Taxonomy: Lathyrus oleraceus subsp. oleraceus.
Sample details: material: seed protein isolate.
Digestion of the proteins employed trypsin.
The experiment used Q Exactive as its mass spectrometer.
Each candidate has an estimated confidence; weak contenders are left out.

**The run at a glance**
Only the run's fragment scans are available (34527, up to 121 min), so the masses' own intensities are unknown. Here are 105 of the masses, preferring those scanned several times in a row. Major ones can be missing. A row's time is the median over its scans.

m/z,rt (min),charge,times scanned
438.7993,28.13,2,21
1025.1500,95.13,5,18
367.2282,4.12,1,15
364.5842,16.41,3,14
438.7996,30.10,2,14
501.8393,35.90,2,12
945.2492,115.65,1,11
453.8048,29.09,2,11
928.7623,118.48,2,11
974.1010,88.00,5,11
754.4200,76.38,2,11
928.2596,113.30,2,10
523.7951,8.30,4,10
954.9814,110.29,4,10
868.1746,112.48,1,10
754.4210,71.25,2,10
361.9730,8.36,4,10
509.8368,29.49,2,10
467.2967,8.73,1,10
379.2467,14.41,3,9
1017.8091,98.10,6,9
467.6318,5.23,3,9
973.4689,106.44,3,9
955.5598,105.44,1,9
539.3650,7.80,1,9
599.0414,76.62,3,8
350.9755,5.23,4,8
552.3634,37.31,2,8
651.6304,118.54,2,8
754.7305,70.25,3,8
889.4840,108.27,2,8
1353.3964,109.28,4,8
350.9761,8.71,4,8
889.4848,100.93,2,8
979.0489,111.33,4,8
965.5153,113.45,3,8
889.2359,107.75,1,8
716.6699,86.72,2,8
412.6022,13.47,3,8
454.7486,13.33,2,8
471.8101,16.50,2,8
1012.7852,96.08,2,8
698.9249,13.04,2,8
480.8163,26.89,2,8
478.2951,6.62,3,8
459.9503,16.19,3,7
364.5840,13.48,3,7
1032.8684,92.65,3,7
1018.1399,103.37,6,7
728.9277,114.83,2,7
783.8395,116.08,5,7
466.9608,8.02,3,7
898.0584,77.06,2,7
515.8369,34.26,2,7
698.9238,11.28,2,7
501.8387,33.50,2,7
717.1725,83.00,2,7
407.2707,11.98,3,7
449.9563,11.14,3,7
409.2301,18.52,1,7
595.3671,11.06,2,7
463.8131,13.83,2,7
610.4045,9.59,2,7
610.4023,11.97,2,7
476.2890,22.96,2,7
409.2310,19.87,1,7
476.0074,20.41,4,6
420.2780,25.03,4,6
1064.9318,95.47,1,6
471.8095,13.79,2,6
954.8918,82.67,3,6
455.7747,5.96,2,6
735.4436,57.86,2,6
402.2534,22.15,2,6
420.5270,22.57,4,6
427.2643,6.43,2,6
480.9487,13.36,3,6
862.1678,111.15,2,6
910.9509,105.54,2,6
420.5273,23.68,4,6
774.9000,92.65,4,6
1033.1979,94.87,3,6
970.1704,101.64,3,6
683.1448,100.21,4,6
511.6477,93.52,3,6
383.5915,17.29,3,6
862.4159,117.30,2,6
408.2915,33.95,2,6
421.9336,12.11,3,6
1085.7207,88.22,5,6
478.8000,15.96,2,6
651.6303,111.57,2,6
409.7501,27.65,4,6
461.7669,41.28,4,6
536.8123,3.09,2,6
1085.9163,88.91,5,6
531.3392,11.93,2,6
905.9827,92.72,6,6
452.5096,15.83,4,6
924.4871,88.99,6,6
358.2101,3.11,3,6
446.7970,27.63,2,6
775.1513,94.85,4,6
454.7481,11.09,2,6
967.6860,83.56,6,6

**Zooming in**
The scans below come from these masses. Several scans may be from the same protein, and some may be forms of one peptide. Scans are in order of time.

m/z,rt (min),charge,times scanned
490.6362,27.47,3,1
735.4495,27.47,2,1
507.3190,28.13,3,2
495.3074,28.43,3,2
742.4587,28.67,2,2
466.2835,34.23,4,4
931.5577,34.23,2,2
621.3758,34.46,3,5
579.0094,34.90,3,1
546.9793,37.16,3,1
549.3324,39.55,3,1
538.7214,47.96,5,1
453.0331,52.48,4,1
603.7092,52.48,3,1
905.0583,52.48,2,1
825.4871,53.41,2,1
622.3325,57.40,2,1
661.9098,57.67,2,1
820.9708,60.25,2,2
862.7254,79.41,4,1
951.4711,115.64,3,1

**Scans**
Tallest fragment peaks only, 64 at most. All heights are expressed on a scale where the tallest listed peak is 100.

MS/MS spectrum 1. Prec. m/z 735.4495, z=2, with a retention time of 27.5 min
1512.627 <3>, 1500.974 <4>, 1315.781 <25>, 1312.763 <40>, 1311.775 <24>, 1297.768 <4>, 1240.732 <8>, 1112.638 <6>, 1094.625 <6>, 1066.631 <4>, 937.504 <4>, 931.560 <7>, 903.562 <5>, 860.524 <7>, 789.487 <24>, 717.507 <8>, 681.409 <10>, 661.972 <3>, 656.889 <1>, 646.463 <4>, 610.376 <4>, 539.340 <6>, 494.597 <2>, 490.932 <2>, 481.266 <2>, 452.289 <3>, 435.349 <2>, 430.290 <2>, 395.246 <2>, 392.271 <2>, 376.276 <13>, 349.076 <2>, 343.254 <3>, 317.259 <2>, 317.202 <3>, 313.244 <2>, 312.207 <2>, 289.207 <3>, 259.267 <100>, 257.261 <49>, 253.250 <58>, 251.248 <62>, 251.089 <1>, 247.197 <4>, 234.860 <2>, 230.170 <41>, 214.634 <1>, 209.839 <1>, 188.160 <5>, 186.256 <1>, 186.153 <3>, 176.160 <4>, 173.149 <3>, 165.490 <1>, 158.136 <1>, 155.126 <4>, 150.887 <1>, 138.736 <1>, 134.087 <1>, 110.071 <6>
Call: [+229.1629]-SK[+229.1629]DAAYK[+229.1629], highly likely
From: Uncharacterized protein (KIW84_040763, A0A9D5AKI1)
Peak assignments:
cleaved tag 230.170
a1 289.207
b1 317.202
y1 376.276
y2 539.340
y3 610.376
a2 646.463
y4 681.409
b3 789.487
b4 860.524
a5 903.562
b5 931.560
a6 1066.631
b6 1094.625

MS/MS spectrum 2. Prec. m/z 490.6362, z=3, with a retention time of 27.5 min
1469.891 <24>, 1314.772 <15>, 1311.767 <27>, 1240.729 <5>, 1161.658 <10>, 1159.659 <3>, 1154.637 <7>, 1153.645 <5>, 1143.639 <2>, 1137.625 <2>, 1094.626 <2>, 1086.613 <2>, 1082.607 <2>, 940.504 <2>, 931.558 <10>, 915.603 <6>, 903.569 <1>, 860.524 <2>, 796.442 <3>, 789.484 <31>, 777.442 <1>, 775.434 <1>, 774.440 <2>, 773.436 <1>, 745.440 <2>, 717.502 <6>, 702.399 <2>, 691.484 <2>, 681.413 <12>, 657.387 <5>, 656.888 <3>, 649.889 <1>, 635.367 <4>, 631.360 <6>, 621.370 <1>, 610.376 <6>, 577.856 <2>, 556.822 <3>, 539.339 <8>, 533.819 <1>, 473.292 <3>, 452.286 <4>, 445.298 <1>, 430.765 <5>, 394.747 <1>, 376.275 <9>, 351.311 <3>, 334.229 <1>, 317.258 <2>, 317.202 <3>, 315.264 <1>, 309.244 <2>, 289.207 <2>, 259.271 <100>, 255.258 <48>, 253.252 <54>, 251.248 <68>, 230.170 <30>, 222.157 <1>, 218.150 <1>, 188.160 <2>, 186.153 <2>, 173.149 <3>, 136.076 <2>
Same neutral mass as scan 1, in a different charge state and at about the same time. Shared peaks include that scan's b3, b4, b5, b6, y1, y2, y3 and y4.
Call: [+229.1629]-SK[+229.1629]DAAYK[+229.1629], almost certain
From: Uncharacterized protein (KIW84_040763, A0A9D5AKI1)
Peak assignments:
immonium Y 136.076
cleaved tag 230.170
a1 289.207
b1 317.202
y1 376.275
b4²⁺ 430.765
y2 539.339
y3 610.376
y4 681.413
b3 789.484
y5 796.442
b4 860.524
a5 903.569
b5 931.558
b6 1094.626
p 1469.891

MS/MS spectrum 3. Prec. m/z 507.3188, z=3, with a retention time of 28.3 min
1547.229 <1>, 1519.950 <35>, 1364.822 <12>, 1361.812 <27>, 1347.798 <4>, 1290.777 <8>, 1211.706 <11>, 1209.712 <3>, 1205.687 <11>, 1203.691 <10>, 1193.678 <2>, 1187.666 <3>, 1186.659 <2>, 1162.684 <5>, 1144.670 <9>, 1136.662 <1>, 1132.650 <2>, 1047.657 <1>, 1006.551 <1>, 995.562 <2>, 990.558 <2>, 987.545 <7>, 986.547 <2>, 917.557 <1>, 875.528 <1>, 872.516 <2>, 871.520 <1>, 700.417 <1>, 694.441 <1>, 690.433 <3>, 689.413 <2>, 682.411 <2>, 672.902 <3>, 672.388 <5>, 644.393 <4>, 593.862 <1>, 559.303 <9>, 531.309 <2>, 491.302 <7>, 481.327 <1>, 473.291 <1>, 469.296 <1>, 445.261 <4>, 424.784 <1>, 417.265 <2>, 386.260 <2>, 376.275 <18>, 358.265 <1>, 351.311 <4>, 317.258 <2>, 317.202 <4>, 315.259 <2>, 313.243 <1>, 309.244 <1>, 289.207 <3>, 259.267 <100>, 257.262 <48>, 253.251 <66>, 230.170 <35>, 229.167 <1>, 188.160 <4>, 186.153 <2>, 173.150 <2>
Call: [+229.1629]-SQNLK[+229.1629]DK[+229.1629], highly likely
From: Uncharacterized protein (KIW84_040763, A0A9D5AKI1)
Peak assignments:
cleaved tag 230.170
a1 289.207
b1 317.202
y1-H2O 358.265
y1 376.275
a2 417.265
y3²⁺ 424.784
b2 445.261
y2-H2O 473.291
y4²⁺ 481.327
y2 491.302
a3 531.309
b3 559.303
y6-NH3²⁺ 593.862
a4 644.393
b4 672.388
b6 1144.670
p 1519.950

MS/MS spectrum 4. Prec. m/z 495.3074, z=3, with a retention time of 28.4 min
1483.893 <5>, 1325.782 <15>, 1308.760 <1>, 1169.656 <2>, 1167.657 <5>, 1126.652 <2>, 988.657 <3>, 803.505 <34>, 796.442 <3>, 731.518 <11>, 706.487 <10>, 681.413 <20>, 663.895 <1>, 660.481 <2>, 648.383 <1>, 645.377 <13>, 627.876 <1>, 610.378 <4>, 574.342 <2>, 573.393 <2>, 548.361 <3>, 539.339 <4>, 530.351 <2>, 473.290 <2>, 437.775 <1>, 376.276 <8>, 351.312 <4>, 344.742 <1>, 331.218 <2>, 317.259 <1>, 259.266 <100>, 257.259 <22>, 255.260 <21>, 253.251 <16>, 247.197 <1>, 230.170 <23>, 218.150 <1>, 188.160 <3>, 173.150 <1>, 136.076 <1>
Call: [+229.1629]-TK[+229.1629]DAAYK[+229.1629], almost certain
From: Uncharacterized protein (KIW84_040763, A0A9D5AKI1)
Peak assignments:
immonium Y 136.076
cleaved tag 230.170
b1 331.218
b2²⁺ 344.742
y1 376.276
b4²⁺ 437.775
b5²⁺ 473.290
y2 539.339
y3 610.378
a2 660.481
y4 681.413
y5 796.442
b3 803.505

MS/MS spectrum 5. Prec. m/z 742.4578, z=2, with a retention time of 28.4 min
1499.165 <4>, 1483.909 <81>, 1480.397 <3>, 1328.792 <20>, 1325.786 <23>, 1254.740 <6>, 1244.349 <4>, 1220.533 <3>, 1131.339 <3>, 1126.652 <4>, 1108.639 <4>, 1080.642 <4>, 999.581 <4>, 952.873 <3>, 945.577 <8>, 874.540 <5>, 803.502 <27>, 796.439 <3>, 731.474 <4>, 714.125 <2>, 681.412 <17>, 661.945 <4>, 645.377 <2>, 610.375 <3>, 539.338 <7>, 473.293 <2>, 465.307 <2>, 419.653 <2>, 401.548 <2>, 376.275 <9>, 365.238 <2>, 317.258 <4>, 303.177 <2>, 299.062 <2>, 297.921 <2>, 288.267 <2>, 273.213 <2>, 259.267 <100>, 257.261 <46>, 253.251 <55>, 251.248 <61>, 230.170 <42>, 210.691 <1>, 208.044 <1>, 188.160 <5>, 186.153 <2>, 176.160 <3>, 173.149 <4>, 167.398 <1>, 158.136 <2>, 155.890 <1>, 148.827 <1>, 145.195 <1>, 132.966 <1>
Same neutral mass as scan 4, in a different charge state and at about the same time. Recurring here: scan 4's b3, b5²⁺, y1, y2, y3, y4 and y5.
Call: [+229.1629]-TK[+229.1629]DAAYK[+229.1629], highly likely
From: Uncharacterized protein (KIW84_040763, A0A9D5AKI1)
Peak assignments:
cleaved tag 230.170
y1 376.275
b5²⁺ 473.293
y2 539.338
y3 610.375
y4 681.412
y5 796.439
b3 803.502
b4 874.540
b5 945.577
a6 1080.642
b6 1108.639
p 1483.909

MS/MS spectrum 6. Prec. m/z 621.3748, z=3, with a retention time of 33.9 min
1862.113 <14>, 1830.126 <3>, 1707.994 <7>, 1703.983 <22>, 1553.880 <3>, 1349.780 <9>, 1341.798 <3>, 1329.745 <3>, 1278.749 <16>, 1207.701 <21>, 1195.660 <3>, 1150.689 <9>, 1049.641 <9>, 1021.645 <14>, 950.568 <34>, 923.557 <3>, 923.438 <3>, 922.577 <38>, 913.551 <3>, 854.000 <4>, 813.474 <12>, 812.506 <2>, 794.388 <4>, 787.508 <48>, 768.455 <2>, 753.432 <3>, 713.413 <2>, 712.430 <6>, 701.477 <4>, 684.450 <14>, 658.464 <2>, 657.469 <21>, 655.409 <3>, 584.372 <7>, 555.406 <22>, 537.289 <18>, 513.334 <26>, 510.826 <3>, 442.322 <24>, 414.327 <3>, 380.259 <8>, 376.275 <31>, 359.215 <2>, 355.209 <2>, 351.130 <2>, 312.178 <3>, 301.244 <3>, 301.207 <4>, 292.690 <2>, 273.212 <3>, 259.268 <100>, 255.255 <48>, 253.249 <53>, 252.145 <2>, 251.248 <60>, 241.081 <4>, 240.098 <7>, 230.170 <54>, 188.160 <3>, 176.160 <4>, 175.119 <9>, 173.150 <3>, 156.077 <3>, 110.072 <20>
Call: [+229.1629]-AK[+229.1629]EYVTGAAHK[+229.1629], almost certain
From: Uncharacterized protein (KIW84_040763, A0A9D5AKI1)
Peak assignments:
immonium H 110.072
cleaved tag 230.170
a1 273.212
y3²⁺ 292.690
b1 301.207
y1 376.275
y2 513.334
y3 584.372
y4 655.409
b2 658.464
y5 712.430
b3 787.508
y6 813.474
a4 922.577
b4 950.568
a5 1021.645
b5 1049.641
b6 1150.689
b7 1207.701
b8 1278.749
b9 1349.780
p 1862.113
Probable second peptide in the scan: [+229.1629]-VLLEQQEQEPQHR/3 at m/z 621.67, with y1 175.119, y2 312.178, b2 442.322, y4 537.289, b3 555.406, b4 684.450, y6 794.388, b5 812.506, y7 923.438

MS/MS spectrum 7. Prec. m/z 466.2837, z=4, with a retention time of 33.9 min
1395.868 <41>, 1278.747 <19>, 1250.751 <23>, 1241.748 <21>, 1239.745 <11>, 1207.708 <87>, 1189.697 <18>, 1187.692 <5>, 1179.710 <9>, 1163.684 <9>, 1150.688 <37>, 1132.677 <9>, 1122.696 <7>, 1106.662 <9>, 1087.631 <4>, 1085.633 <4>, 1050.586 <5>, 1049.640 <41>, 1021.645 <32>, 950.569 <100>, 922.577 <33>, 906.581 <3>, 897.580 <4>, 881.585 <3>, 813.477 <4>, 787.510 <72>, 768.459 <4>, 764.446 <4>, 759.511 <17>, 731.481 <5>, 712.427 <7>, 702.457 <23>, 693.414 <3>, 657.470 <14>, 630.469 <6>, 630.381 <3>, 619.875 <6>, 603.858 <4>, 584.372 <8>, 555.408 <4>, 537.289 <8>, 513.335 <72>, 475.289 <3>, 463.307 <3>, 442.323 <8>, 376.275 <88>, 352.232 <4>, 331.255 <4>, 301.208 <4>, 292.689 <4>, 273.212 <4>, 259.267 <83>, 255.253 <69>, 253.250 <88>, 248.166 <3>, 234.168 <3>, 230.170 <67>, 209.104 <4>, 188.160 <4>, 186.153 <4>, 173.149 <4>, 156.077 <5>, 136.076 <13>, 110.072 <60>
The same neutral mass as scan 6, in a different charge state and at about the same time. The peaks in common include that scan's b7, b8, y1, y2, y3, y3²⁺, y5 and y6.
Call: [+229.1629]-AK[+229.1629]EYVTGAAHK[+229.1629], almost certain
From: Uncharacterized protein (KIW84_040763, A0A9D5AKI1)
Peak assignments:
immonium H 110.072
immonium Y 136.076
internal AH 209.104
cleaved tag 230.170
a1 273.212
y3²⁺ 292.689
b1 301.208
y1 376.275
y2 513.335
y3 584.372
a2 630.469
y5 712.427
a3 759.511
b3 787.510
y6 813.477
a4 922.577
b4 950.569
a5 1021.645
b5 1049.640
a6 1122.696
b6-H2O 1132.677
b6 1150.688
a7 1179.710
b7-H2O 1189.697
b7 1207.708
a8 1250.751
b8 1278.747

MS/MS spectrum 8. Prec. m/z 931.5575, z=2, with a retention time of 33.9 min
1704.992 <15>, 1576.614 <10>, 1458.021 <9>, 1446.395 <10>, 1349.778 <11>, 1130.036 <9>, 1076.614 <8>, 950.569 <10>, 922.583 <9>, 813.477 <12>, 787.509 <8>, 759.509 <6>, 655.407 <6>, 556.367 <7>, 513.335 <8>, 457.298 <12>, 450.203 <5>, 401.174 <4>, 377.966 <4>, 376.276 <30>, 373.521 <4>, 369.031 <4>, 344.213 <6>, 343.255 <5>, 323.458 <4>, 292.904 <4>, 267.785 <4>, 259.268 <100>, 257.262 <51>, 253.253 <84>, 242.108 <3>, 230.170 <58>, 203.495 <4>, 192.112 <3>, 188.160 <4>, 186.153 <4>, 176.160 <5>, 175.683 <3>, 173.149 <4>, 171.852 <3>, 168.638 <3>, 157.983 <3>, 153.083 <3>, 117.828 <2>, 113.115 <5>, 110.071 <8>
The same neutral mass as scan 6, in a different charge state and at about the same time. Shared peaks include that scan's b3, b4, b9, y1, y2, y4 and y6.
Call: [+229.1629]-AK[+229.1629]EYVTGAAHK[+229.1629], almost certain
From: Uncharacterized protein (KIW84_040763, A0A9D5AKI1)
Peak assignments:
immonium H 110.071
cleaved tag 230.170
y1 376.276
y2 513.335
y4 655.407
a3 759.509
b3 787.509
y6 813.477
b4 950.569
b9 1349.778

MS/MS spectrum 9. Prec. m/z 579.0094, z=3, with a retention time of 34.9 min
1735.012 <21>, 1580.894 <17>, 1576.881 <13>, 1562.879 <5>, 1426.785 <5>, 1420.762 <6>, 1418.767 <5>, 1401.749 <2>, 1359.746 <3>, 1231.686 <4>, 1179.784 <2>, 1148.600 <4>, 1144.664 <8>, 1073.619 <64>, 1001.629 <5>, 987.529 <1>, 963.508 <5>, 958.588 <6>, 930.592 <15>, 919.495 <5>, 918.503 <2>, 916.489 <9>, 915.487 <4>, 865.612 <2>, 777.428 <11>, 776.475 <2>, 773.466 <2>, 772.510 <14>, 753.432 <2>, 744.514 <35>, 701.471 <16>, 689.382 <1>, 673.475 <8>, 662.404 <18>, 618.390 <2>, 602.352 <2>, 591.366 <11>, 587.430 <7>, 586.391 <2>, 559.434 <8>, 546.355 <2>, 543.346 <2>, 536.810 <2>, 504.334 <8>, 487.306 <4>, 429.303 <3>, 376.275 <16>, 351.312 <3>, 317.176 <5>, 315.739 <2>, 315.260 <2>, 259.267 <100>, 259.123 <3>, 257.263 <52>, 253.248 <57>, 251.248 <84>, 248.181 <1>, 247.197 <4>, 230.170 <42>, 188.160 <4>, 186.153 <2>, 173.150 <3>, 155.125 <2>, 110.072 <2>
Call: [+229.1629]-K[+229.1629]NAWDASQK[+229.1629], almost certain
From: Uncharacterized protein (KIW84_040763, A0A9D5AKI1)
Peak assignments:
cleaved tag 230.170
y1 376.275
y2-NH3 487.306
y2 504.334
a1 559.434
b1 587.430
y3 591.366
y4 662.404
a2 673.475
b2 701.471
a3 744.514
b3 772.510
y5 777.428
a4 930.592
b4 958.588
y6 963.508
b5 1073.619
b6 1144.664
y8 1148.600
b7 1231.686
b8 1359.746
p 1735.012

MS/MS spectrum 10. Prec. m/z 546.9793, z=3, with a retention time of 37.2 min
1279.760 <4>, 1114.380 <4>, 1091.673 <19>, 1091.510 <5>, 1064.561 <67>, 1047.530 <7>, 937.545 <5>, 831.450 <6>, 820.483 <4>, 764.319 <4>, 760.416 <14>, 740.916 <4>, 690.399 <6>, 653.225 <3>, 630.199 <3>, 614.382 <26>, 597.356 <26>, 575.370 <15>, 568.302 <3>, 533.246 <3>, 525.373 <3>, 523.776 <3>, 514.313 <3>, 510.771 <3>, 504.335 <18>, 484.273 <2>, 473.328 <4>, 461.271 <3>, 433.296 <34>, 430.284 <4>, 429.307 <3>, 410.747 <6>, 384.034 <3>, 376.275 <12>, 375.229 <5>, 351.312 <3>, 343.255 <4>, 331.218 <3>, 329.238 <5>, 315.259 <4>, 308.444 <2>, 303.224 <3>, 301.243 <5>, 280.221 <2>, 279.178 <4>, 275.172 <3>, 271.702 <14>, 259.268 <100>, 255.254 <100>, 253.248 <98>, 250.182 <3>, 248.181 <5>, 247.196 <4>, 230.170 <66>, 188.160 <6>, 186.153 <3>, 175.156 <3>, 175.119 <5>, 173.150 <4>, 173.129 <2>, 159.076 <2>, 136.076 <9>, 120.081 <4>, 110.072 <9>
Call: [+229.1629]-IRDYATDAAGK[+229.1629], almost certain
From: Uncharacterized protein (KIW84_040763, A0A9D5AKI1)
Peak assignments:
immonium Y 136.076
cleaved tag 230.170
b2²⁺ 250.182
a1 315.259
b1 343.255
y1 376.275
y2 433.296
y3 504.335
b7-H2O²⁺ 523.776
b8²⁺ 568.302
y4 575.370
b3-NH3 597.356
b3 614.382
y5 690.399
b4-NH3 760.416
b5-NH3 831.450
b7-NH3 1047.530
b7 1064.561

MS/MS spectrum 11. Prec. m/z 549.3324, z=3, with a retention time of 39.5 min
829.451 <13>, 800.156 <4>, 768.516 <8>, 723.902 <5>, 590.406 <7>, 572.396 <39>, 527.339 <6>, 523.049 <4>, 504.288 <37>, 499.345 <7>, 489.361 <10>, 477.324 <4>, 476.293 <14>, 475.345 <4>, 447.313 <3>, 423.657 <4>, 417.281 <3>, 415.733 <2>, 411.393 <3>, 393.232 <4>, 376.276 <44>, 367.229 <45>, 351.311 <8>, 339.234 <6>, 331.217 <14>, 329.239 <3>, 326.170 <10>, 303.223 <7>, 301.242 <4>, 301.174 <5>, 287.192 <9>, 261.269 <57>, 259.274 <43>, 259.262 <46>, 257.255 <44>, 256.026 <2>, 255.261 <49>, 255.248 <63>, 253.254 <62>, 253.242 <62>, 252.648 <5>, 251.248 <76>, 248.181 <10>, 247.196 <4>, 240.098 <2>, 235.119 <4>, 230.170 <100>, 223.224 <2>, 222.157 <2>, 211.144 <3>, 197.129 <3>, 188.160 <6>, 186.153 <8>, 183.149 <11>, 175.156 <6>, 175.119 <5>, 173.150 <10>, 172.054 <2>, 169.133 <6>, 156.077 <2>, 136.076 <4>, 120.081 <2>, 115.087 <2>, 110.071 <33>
Call: [+229.1629]-HHPLDLNTLK[+229.1629], almost certain
From: Transducin beta-like protein 2 (KIW84_033831, A0A9D4XWY0)
Peak assignments:
immonium H 110.071
cleaved tag 230.170
b2²⁺ 252.648
y3-NH3²⁺ 287.192
b3²⁺ 301.174
internal PLD 326.170
a1 339.234
b1 367.229
y1 376.276
a2 476.293
y2 489.361
b2 504.288
y3-H2O 572.396
y3 590.406
b5 829.451

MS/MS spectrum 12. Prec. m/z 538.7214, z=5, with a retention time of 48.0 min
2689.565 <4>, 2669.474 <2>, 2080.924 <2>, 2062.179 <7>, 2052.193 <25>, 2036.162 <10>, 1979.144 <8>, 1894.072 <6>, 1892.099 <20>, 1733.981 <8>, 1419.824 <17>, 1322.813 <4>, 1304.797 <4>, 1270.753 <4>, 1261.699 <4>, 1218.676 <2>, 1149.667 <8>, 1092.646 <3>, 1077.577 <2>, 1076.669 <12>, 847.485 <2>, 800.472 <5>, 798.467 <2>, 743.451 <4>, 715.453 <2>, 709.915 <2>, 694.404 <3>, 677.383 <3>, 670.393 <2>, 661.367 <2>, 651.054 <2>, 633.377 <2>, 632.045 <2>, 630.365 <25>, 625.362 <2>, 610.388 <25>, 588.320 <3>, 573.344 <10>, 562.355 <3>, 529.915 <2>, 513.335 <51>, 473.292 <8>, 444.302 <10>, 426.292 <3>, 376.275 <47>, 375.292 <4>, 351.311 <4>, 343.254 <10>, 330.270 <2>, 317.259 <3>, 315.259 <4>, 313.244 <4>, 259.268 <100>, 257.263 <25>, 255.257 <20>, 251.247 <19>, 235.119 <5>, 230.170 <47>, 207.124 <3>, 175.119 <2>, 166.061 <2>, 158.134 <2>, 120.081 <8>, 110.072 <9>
Call: [+229.1629]-LTEGLGFK[+229.1629]DK[+229.1629]DSTPHK[+229.1629], almost certain
From: Uncharacterized protein (KIW84_040763, A0A9D5AKI1)
Peak assignments:
immonium H 110.072
immonium F 120.081
internal PH-CO 207.124
cleaved tag 230.170
internal PH 235.119
a1 315.259
b1 343.254
y1 376.275
b2-H2O 426.292
b2 444.302
internal K[+229.1629]D 473.292
y2 513.335
internal GFK[+229.1629] 562.355
b3 573.344
internal DK[+229.1629]D 588.320
y3 610.388
b4 630.365
internal K[+229.1629]DST 661.367
internal GFK[+229.1629]D 677.383
y4-NH3 694.404
a5 715.453
b5 743.451
y5 798.467
b6 800.472
y7 1270.753
b8 1304.797
b9 1419.824
b11 1892.099
b12 1979.144
b13-H2O 2062.179
p 2689.565

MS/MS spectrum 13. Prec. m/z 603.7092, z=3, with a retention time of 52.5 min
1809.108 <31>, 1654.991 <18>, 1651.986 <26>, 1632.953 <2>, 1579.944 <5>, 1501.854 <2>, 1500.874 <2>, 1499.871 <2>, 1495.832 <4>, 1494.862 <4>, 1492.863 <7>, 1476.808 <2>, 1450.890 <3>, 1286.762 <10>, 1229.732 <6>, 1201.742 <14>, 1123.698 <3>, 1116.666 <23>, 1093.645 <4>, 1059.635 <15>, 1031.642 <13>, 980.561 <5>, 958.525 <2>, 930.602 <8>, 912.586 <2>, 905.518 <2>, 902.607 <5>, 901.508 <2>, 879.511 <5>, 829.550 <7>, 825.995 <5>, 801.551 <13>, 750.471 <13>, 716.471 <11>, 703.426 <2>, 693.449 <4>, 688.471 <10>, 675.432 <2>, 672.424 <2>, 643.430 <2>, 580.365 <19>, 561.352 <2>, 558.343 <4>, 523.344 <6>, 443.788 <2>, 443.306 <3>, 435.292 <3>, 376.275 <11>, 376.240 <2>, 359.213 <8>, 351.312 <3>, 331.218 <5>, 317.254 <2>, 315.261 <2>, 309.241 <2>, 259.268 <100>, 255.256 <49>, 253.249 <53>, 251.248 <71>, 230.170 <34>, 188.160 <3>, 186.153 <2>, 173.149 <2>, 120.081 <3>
Call: [+229.1629]-EK[+229.1629]LTEGLGFK[+229.1629], almost certain
From: Uncharacterized protein (KIW84_040763, A0A9D5AKI1)
Peak assignments:
immonium F 120.081
cleaved tag 230.170
a1 331.218
b1 359.213
y1 376.275
y2 523.344
y3 580.365
a2 688.471
y4 693.449
b2 716.471
y5 750.471
b3 829.550
y6 879.511
a4 902.607
b4-H2O 912.586
b4 930.602
y7 980.561
b5 1059.635
y8 1093.645
b6 1116.666
b8 1286.762
y9 1450.890
p 1809.108

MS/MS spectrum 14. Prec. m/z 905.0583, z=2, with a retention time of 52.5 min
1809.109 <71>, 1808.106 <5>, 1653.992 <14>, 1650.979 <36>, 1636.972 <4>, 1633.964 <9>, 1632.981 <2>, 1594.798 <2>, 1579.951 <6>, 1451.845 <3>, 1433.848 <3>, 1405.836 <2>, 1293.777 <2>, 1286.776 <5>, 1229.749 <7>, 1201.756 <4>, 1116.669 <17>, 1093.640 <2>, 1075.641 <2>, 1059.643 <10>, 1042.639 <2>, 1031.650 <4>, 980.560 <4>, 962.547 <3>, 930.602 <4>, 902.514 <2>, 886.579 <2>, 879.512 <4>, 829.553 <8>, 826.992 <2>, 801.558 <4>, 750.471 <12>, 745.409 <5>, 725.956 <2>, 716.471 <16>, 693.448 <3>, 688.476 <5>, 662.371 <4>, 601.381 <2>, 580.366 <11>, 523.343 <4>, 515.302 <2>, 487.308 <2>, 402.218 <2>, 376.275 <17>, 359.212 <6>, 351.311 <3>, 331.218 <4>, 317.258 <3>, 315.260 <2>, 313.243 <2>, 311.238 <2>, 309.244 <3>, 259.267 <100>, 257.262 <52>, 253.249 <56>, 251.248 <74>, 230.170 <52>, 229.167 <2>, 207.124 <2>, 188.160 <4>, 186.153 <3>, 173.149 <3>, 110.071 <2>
The same neutral mass as scan 13, in a different charge state and at about the same time. Recurring here: scan 13's y1, y2, y3, y4, y5, y6, y7 and y8.
Call: [+229.1629]-EK[+229.1629]LTEGLGFK[+229.1629], almost certain
From: Uncharacterized protein (KIW84_040763, A0A9D5AKI1)
Peak assignments:
cleaved tag 230.170
a1 331.218
b1 359.212
y1 376.275
y2 523.343
y3 580.366
a2 688.476
y4 693.448
b2 716.471
y9²⁺ 725.956
y5 750.471
a3 801.558
b3 829.553
y6 879.512
b4 930.602
y7-H2O 962.547
y7 980.560
a5 1031.650
b5 1059.643
y8-H2O 1075.641
y8 1093.640
b6 1116.669
a7 1201.756
b7 1229.749
b8 1286.776
a9 1405.836
b9 1433.848
p 1809.109

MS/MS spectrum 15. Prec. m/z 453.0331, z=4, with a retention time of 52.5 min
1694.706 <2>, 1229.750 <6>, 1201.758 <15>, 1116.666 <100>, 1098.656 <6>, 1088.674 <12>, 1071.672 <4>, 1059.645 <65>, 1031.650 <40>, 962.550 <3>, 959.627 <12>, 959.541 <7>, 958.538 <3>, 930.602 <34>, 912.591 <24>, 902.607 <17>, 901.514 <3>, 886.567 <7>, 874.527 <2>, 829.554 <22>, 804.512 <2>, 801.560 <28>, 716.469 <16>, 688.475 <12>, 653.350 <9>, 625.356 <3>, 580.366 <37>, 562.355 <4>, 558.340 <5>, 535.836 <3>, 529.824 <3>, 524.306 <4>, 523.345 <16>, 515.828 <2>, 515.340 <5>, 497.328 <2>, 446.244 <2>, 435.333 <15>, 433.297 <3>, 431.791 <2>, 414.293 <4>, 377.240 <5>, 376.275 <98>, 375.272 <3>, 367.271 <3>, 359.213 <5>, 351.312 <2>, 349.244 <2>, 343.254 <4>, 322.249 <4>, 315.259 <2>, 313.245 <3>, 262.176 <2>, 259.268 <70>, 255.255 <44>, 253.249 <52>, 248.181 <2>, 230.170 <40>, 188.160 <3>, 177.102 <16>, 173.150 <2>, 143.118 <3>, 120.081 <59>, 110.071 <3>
The same neutral mass as scan 14, at another charge and at about the same time. Recurring here: scan 14's b3, b4, b5, b6, b7, y1, y2 and y3.
Call: [+229.1629]-EK[+229.1629]LTEGLGFK[+229.1629], almost certain
From: Uncharacterized protein (KIW84_040763, A0A9D5AKI1)
Peak assignments:
immonium F 120.081
cleaved tag 230.170
y2²⁺ 262.176
b1 359.213
y1 376.275
y2 523.345
y3-H2O 562.355
y3 580.366
a2 688.475
b2 716.469
a3 801.560
b3 829.554
a4 902.607
b4-H2O 912.591
b4 930.602
y7-H2O 962.550
a5 1031.650
b5 1059.645
a6 1088.674
b6-H2O 1098.656
b6 1116.666
a7 1201.758
b7 1229.750

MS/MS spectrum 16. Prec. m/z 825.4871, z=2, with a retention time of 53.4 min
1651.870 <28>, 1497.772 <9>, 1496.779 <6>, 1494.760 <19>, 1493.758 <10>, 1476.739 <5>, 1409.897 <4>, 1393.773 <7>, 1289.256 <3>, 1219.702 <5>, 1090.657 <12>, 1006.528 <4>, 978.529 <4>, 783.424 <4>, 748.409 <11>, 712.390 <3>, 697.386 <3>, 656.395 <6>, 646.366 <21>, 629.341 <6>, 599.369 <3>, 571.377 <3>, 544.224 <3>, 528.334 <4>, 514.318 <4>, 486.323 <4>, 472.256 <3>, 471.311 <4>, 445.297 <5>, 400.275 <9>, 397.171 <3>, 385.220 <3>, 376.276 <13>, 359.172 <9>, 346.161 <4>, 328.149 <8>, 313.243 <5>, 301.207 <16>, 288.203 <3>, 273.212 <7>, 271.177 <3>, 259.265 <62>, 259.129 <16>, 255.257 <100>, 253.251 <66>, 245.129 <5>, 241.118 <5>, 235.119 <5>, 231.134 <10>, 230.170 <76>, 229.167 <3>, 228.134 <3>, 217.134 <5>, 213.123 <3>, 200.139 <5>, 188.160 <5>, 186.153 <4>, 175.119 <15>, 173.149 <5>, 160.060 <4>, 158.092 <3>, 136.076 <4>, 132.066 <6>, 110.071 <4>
Call: [+229.1629]-AVAGAGVLAGYDK[+229.1629], highly likely
From: ADP/ATP translocase (KIW84_055775, A0A9D5AIV8)
Peak assignments:
immonium Y 136.076
cleaved tag 230.170
a1 273.212
b1 301.207
y1 376.276
b2 400.275
b3 471.311
b4 528.334
a5 571.377
b5 599.369
b6 656.395

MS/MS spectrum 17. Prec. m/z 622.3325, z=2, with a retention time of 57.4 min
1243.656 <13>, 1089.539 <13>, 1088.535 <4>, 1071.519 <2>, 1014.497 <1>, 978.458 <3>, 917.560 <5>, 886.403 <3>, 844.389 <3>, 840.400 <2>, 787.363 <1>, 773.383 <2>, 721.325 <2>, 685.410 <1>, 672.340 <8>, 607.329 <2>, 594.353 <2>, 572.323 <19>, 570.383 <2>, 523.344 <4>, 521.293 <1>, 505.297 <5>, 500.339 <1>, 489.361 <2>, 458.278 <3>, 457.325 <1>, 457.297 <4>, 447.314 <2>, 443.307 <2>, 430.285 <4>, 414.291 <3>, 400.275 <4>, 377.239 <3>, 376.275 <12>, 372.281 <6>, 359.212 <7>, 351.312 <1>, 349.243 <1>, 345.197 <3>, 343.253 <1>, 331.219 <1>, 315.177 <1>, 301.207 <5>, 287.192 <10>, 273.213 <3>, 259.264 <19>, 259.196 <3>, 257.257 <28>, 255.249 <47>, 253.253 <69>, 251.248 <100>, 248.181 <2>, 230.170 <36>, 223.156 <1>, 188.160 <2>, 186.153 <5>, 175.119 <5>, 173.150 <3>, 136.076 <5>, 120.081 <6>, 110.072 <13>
Call: [+229.1629]-GIGDC[+45.9877]FK[+229.1629], highly likely
From: ADP/ATP translocase (KIW84_055775, A0A9D5AIV8)
Peak assignments:
immonium F 120.081
cleaved tag 230.170
a1 259.196
b1 287.192
a2 372.281
y1 376.275
b2 400.275
b3 457.297
y2 523.344
b4 572.323
y3 672.340
b5 721.325
y4 787.363
y5 844.389
p 1243.656

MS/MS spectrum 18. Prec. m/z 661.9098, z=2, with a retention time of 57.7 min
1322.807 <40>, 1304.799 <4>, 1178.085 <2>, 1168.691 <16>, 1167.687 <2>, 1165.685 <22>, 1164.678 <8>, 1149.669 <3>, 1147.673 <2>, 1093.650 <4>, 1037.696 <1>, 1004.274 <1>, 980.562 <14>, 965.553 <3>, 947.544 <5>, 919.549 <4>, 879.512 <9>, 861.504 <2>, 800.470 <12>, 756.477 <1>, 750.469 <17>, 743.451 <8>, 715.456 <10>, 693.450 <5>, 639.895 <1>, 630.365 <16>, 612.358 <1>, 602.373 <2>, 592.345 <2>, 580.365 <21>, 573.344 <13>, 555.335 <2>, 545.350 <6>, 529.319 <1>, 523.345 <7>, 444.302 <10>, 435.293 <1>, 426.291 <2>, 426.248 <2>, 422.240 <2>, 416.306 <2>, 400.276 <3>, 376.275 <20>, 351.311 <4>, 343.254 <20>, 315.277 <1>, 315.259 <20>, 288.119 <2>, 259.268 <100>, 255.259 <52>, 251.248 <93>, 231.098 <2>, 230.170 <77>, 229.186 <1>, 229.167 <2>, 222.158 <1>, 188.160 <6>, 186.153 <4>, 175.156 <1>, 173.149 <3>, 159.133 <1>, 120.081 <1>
Relative to scan 14, the neutral mass is about 486.30 Da lighter. The peaks in common include scan 14's y1, y2, y3, y4, y5, y6 and y7. Shifted by that mass: scan 14's b3 to 343.254 (b1 here), b4 to 444.302 (b2 here), b5 to 573.344 (b3 here), b6 to 630.365 (b4 here), b7 to 743.451 (b5 here).
Call: [+229.1629]-LTEGLGFK[+229.1629], almost certain
From: Uncharacterized protein (KIW84_040763, A0A9D5AKI1)
Peak assignments:
immonium F 120.081
cleaved tag 230.170
internal TEG 288.119
a1 315.259
b1 343.254
y1 376.275
a2 416.306
b2-H2O 426.291
b2 444.302
y2 523.345
a3 545.350
b3-H2O 555.335
b3 573.344
y3 580.365
a4 602.373
b4-H2O 612.358
b4 630.365
y4 693.450
a5 715.456
b5 743.451
y5 750.469
b6 800.470
y6-H2O 861.504
y6 879.512
a7 919.549
b7 947.544
y7 980.562
p 1322.807

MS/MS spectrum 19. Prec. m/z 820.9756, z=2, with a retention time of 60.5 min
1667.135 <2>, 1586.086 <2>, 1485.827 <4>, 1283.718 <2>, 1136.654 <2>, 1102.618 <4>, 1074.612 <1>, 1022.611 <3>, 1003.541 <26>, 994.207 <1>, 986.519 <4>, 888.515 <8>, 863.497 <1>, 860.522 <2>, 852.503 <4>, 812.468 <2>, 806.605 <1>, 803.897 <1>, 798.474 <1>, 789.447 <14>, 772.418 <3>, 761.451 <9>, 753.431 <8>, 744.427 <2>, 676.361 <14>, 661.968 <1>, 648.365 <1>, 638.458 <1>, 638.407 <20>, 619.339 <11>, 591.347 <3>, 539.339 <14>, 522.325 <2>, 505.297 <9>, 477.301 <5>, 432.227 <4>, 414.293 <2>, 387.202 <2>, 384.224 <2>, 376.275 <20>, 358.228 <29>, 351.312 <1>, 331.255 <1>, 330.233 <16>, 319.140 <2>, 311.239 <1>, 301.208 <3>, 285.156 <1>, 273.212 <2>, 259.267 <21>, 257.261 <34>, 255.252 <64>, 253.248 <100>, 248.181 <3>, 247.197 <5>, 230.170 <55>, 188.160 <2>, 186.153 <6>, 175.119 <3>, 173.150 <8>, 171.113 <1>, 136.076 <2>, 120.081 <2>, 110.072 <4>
Call: [+229.1629]-QFNGLVDVYK[+229.1629], almost certain
From: ADP/ATP translocase (KIW84_055775, A0A9D5AIV8)
Peak assignments:
immonium F 120.081
immonium Y 136.076
cleaved tag 230.170
internal NGL 285.156
internal FNG 319.140
a1 330.233
b1 358.228
y1 376.275
internal NGLV 384.224
internal FNGL 432.227
a2 477.301
b2 505.297
y2 539.339
a3 591.347
b3 619.339
y3 638.407
a4 648.365
b4 676.361
y4 753.431
a5 761.451
b5-NH3 772.418
b5 789.447
p-NH3²⁺ 812.468
y5 852.503
a6 860.522
b6 888.515
b7-NH3 986.519
b7 1003.541
y7 1022.611
a8 1074.612
b8 1102.618
y8 1136.654
y9 1283.718

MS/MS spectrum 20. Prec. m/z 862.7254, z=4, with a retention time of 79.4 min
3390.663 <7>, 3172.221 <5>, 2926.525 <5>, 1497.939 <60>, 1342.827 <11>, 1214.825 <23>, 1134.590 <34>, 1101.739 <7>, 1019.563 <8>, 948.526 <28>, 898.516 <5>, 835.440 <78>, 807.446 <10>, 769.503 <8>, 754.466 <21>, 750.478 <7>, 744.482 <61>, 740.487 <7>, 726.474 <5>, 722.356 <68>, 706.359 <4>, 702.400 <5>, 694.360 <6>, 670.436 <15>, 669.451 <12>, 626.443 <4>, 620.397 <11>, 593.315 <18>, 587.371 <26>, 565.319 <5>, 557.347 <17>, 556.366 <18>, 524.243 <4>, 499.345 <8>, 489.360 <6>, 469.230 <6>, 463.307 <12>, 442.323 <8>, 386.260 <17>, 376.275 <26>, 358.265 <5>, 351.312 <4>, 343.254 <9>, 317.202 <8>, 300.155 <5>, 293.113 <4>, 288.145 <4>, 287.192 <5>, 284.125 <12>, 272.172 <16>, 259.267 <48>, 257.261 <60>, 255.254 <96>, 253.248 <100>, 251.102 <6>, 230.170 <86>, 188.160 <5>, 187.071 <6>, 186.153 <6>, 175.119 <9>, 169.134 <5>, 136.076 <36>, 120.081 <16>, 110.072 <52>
Call: [+229.1629]-SFEELIADYESGELHPADLK[+229.1629]PALSK[+229.1629] as its M+1 isotope, almost certain
From: tyrosine--tRNA ligase (KIW84_062807, A0A9D4W5Z1)
Peak assignments:
immonium H 110.072
immonium F 120.081
immonium Y 136.076
internal AD 187.071
cleaved tag 230.170
internal PAD 284.125
internal YE 293.113
internal IAD 300.155
b1 317.202
y1-H2O 358.265
y1 376.275
y2 463.307
a3 565.319
b3 593.315
a4 694.360
b4 722.356
y5-H2O 726.474
y5 744.482
internal PADLK[+229.1629] 754.466
a5 807.446
b5 835.440
b6 948.526
b7 1019.563
y6 1101.739
b8 1134.590
y7 1214.825
y10 1497.939

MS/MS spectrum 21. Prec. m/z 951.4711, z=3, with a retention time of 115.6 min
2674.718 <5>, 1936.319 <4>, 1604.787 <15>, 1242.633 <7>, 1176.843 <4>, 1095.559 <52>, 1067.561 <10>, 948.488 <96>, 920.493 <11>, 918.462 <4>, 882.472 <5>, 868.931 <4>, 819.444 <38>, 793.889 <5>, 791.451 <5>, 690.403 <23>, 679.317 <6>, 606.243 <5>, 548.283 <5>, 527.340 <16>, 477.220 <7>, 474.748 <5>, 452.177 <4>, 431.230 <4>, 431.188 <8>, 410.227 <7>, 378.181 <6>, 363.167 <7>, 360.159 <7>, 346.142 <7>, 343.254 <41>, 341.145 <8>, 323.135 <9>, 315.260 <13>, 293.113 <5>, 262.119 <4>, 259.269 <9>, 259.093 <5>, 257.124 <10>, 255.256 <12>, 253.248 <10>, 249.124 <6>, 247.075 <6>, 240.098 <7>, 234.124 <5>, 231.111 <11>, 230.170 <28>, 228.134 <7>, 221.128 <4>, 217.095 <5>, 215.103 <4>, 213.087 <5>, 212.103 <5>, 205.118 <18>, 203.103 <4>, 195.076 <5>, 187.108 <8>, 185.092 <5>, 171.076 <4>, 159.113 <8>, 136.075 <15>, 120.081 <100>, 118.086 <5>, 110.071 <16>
Call: [+229.1629]-LPSYEEFFTNFLMDVVQQTESV, highly likely
From: inositol-1,3,4-trisphosphate 5/6-kinase (KIW84_041840, A0A9D4XB81)
Peak assignments:
y1 118.086
immonium F 120.081
immonium Y 136.075
internal PS 185.092
y2-H2O 187.108
y2 205.118
internal DV 215.103
internal FT-CO 221.128
internal VQ 228.134
cleaved tag 230.170
internal FT-H2O 231.111
internal NF-CO 234.124
internal MD 247.075
internal FT 249.124
internal QQ 257.124
internal EE 259.093
internal NF 262.119
internal YE 293.113
a1 315.260
b1 343.254
internal MDV 346.142
internal LMD 360.159
internal FTN 363.167
b3 527.340
internal PSYEE 606.243
b4 690.403
a5 791.451
b5 819.444
a6 920.493
b6 948.488
a7 1067.561
b7 1095.559
b8 1242.633
b11 1604.787

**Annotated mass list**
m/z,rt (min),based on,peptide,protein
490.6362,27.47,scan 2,[+229.1629]-SK[+229.1629]DAAYK[+229.1629],Uncharacterized protein (A0A9D5AKI1)
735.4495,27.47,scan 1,[+229.1629]-SK[+229.1629]DAAYK[+229.1629],Uncharacterized protein (A0A9D5AKI1)
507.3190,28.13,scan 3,[+229.1629]-SQNLK[+229.1629]DK[+229.1629],Uncharacterized protein (A0A9D5AKI1)
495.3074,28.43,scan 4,[+229.1629]-TK[+229.1629]DAAYK[+229.1629],Uncharacterized protein (A0A9D5AKI1)
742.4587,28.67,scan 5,[+229.1629]-TK[+229.1629]DAAYK[+229.1629],Uncharacterized protein (A0A9D5AKI1)
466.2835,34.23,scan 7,[+229.1629]-AK[+229.1629]EYVTGAAHK[+229.1629],Uncharacterized protein (A0A9D5AKI1)
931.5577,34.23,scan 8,[+229.1629]-AK[+229.1629]EYVTGAAHK[+229.1629],Uncharacterized protein (A0A9D5AKI1)
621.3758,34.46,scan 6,[+229.1629]-AK[+229.1629]EYVTGAAHK[+229.1629],Uncharacterized protein (A0A9D5AKI1)
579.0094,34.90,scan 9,[+229.1629]-K[+229.1629]NAWDASQK[+229.1629],Uncharacterized protein (A0A9D5AKI1)
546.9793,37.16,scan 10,[+229.1629]-IRDYATDAAGK[+229.1629],Uncharacterized protein (A0A9D5AKI1)
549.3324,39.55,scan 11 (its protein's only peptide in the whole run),[+229.1629]-HHPLDLNTLK[+229.1629],Transducin beta-like protein 2 (A0A9D4XWY0) (rests on one peptide)
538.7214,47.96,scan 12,[+229.1629]-LTEGLGFK[+229.1629]DK[+229.1629]DSTPHK[+229.1629],Uncharacterized protein (A0A9D5AKI1)
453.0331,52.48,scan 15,[+229.1629]-EK[+229.1629]LTEGLGFK[+229.1629],Uncharacterized protein (A0A9D5AKI1)
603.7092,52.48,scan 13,[+229.1629]-EK[+229.1629]LTEGLGFK[+229.1629],Uncharacterized protein (A0A9D5AKI1)
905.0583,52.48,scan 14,[+229.1629]-EK[+229.1629]LTEGLGFK[+229.1629],Uncharacterized protein (A0A9D5AKI1)
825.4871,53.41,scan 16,[+229.1629]-AVAGAGVLAGYDK[+229.1629],ADP/ATP translocase (A0A9D5AIV8)
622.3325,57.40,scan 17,[+229.1629]-GIGDC[+45.9877]FK[+229.1629],ADP/ATP translocase (A0A9D5AIV8)
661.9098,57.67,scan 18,[+229.1629]-LTEGLGFK[+229.1629],Uncharacterized protein (A0A9D5AKI1)
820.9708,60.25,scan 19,[+229.1629]-QFNGLVDVYK[+229.1629],ADP/ATP translocase (A0A9D5AIV8)
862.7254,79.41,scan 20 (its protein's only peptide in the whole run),[+229.1629]-SFEELIADYESGELHPADLK[+229.1629]PALSK[+229.1629] as its M+1 isotope,tyrosine--tRNA ligase (A0A9D4W5Z1) (rests on one peptide)
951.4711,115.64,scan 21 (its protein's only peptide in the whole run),[+229.1629]-LPSYEEFFTNFLMDVVQQTESV,"inositol-1,3,4-trisphosphate 5/6-kinase (A0A9D4XB81) (rests on one peptide)"

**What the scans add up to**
- Scans 1, 2, 3, 4, 5, 6, 7, 8, 9, 10, 12, 13, 14, 15 and 18: 9 peptides of Uncharacterized protein (KIW84_040763, A0A9D5AKI1). These scans cover residues 73-90, 133-152, 202-212, 224-230, 286-292 and 444-450 of its 460 residues.
- Scans 16, 17 and 19: 3 peptides of ADP/ATP translocase (KIW84_055775, A0A9D5AIV8). These scans cover residues 126-132, 227-236 and 353-365 of its 380 residues.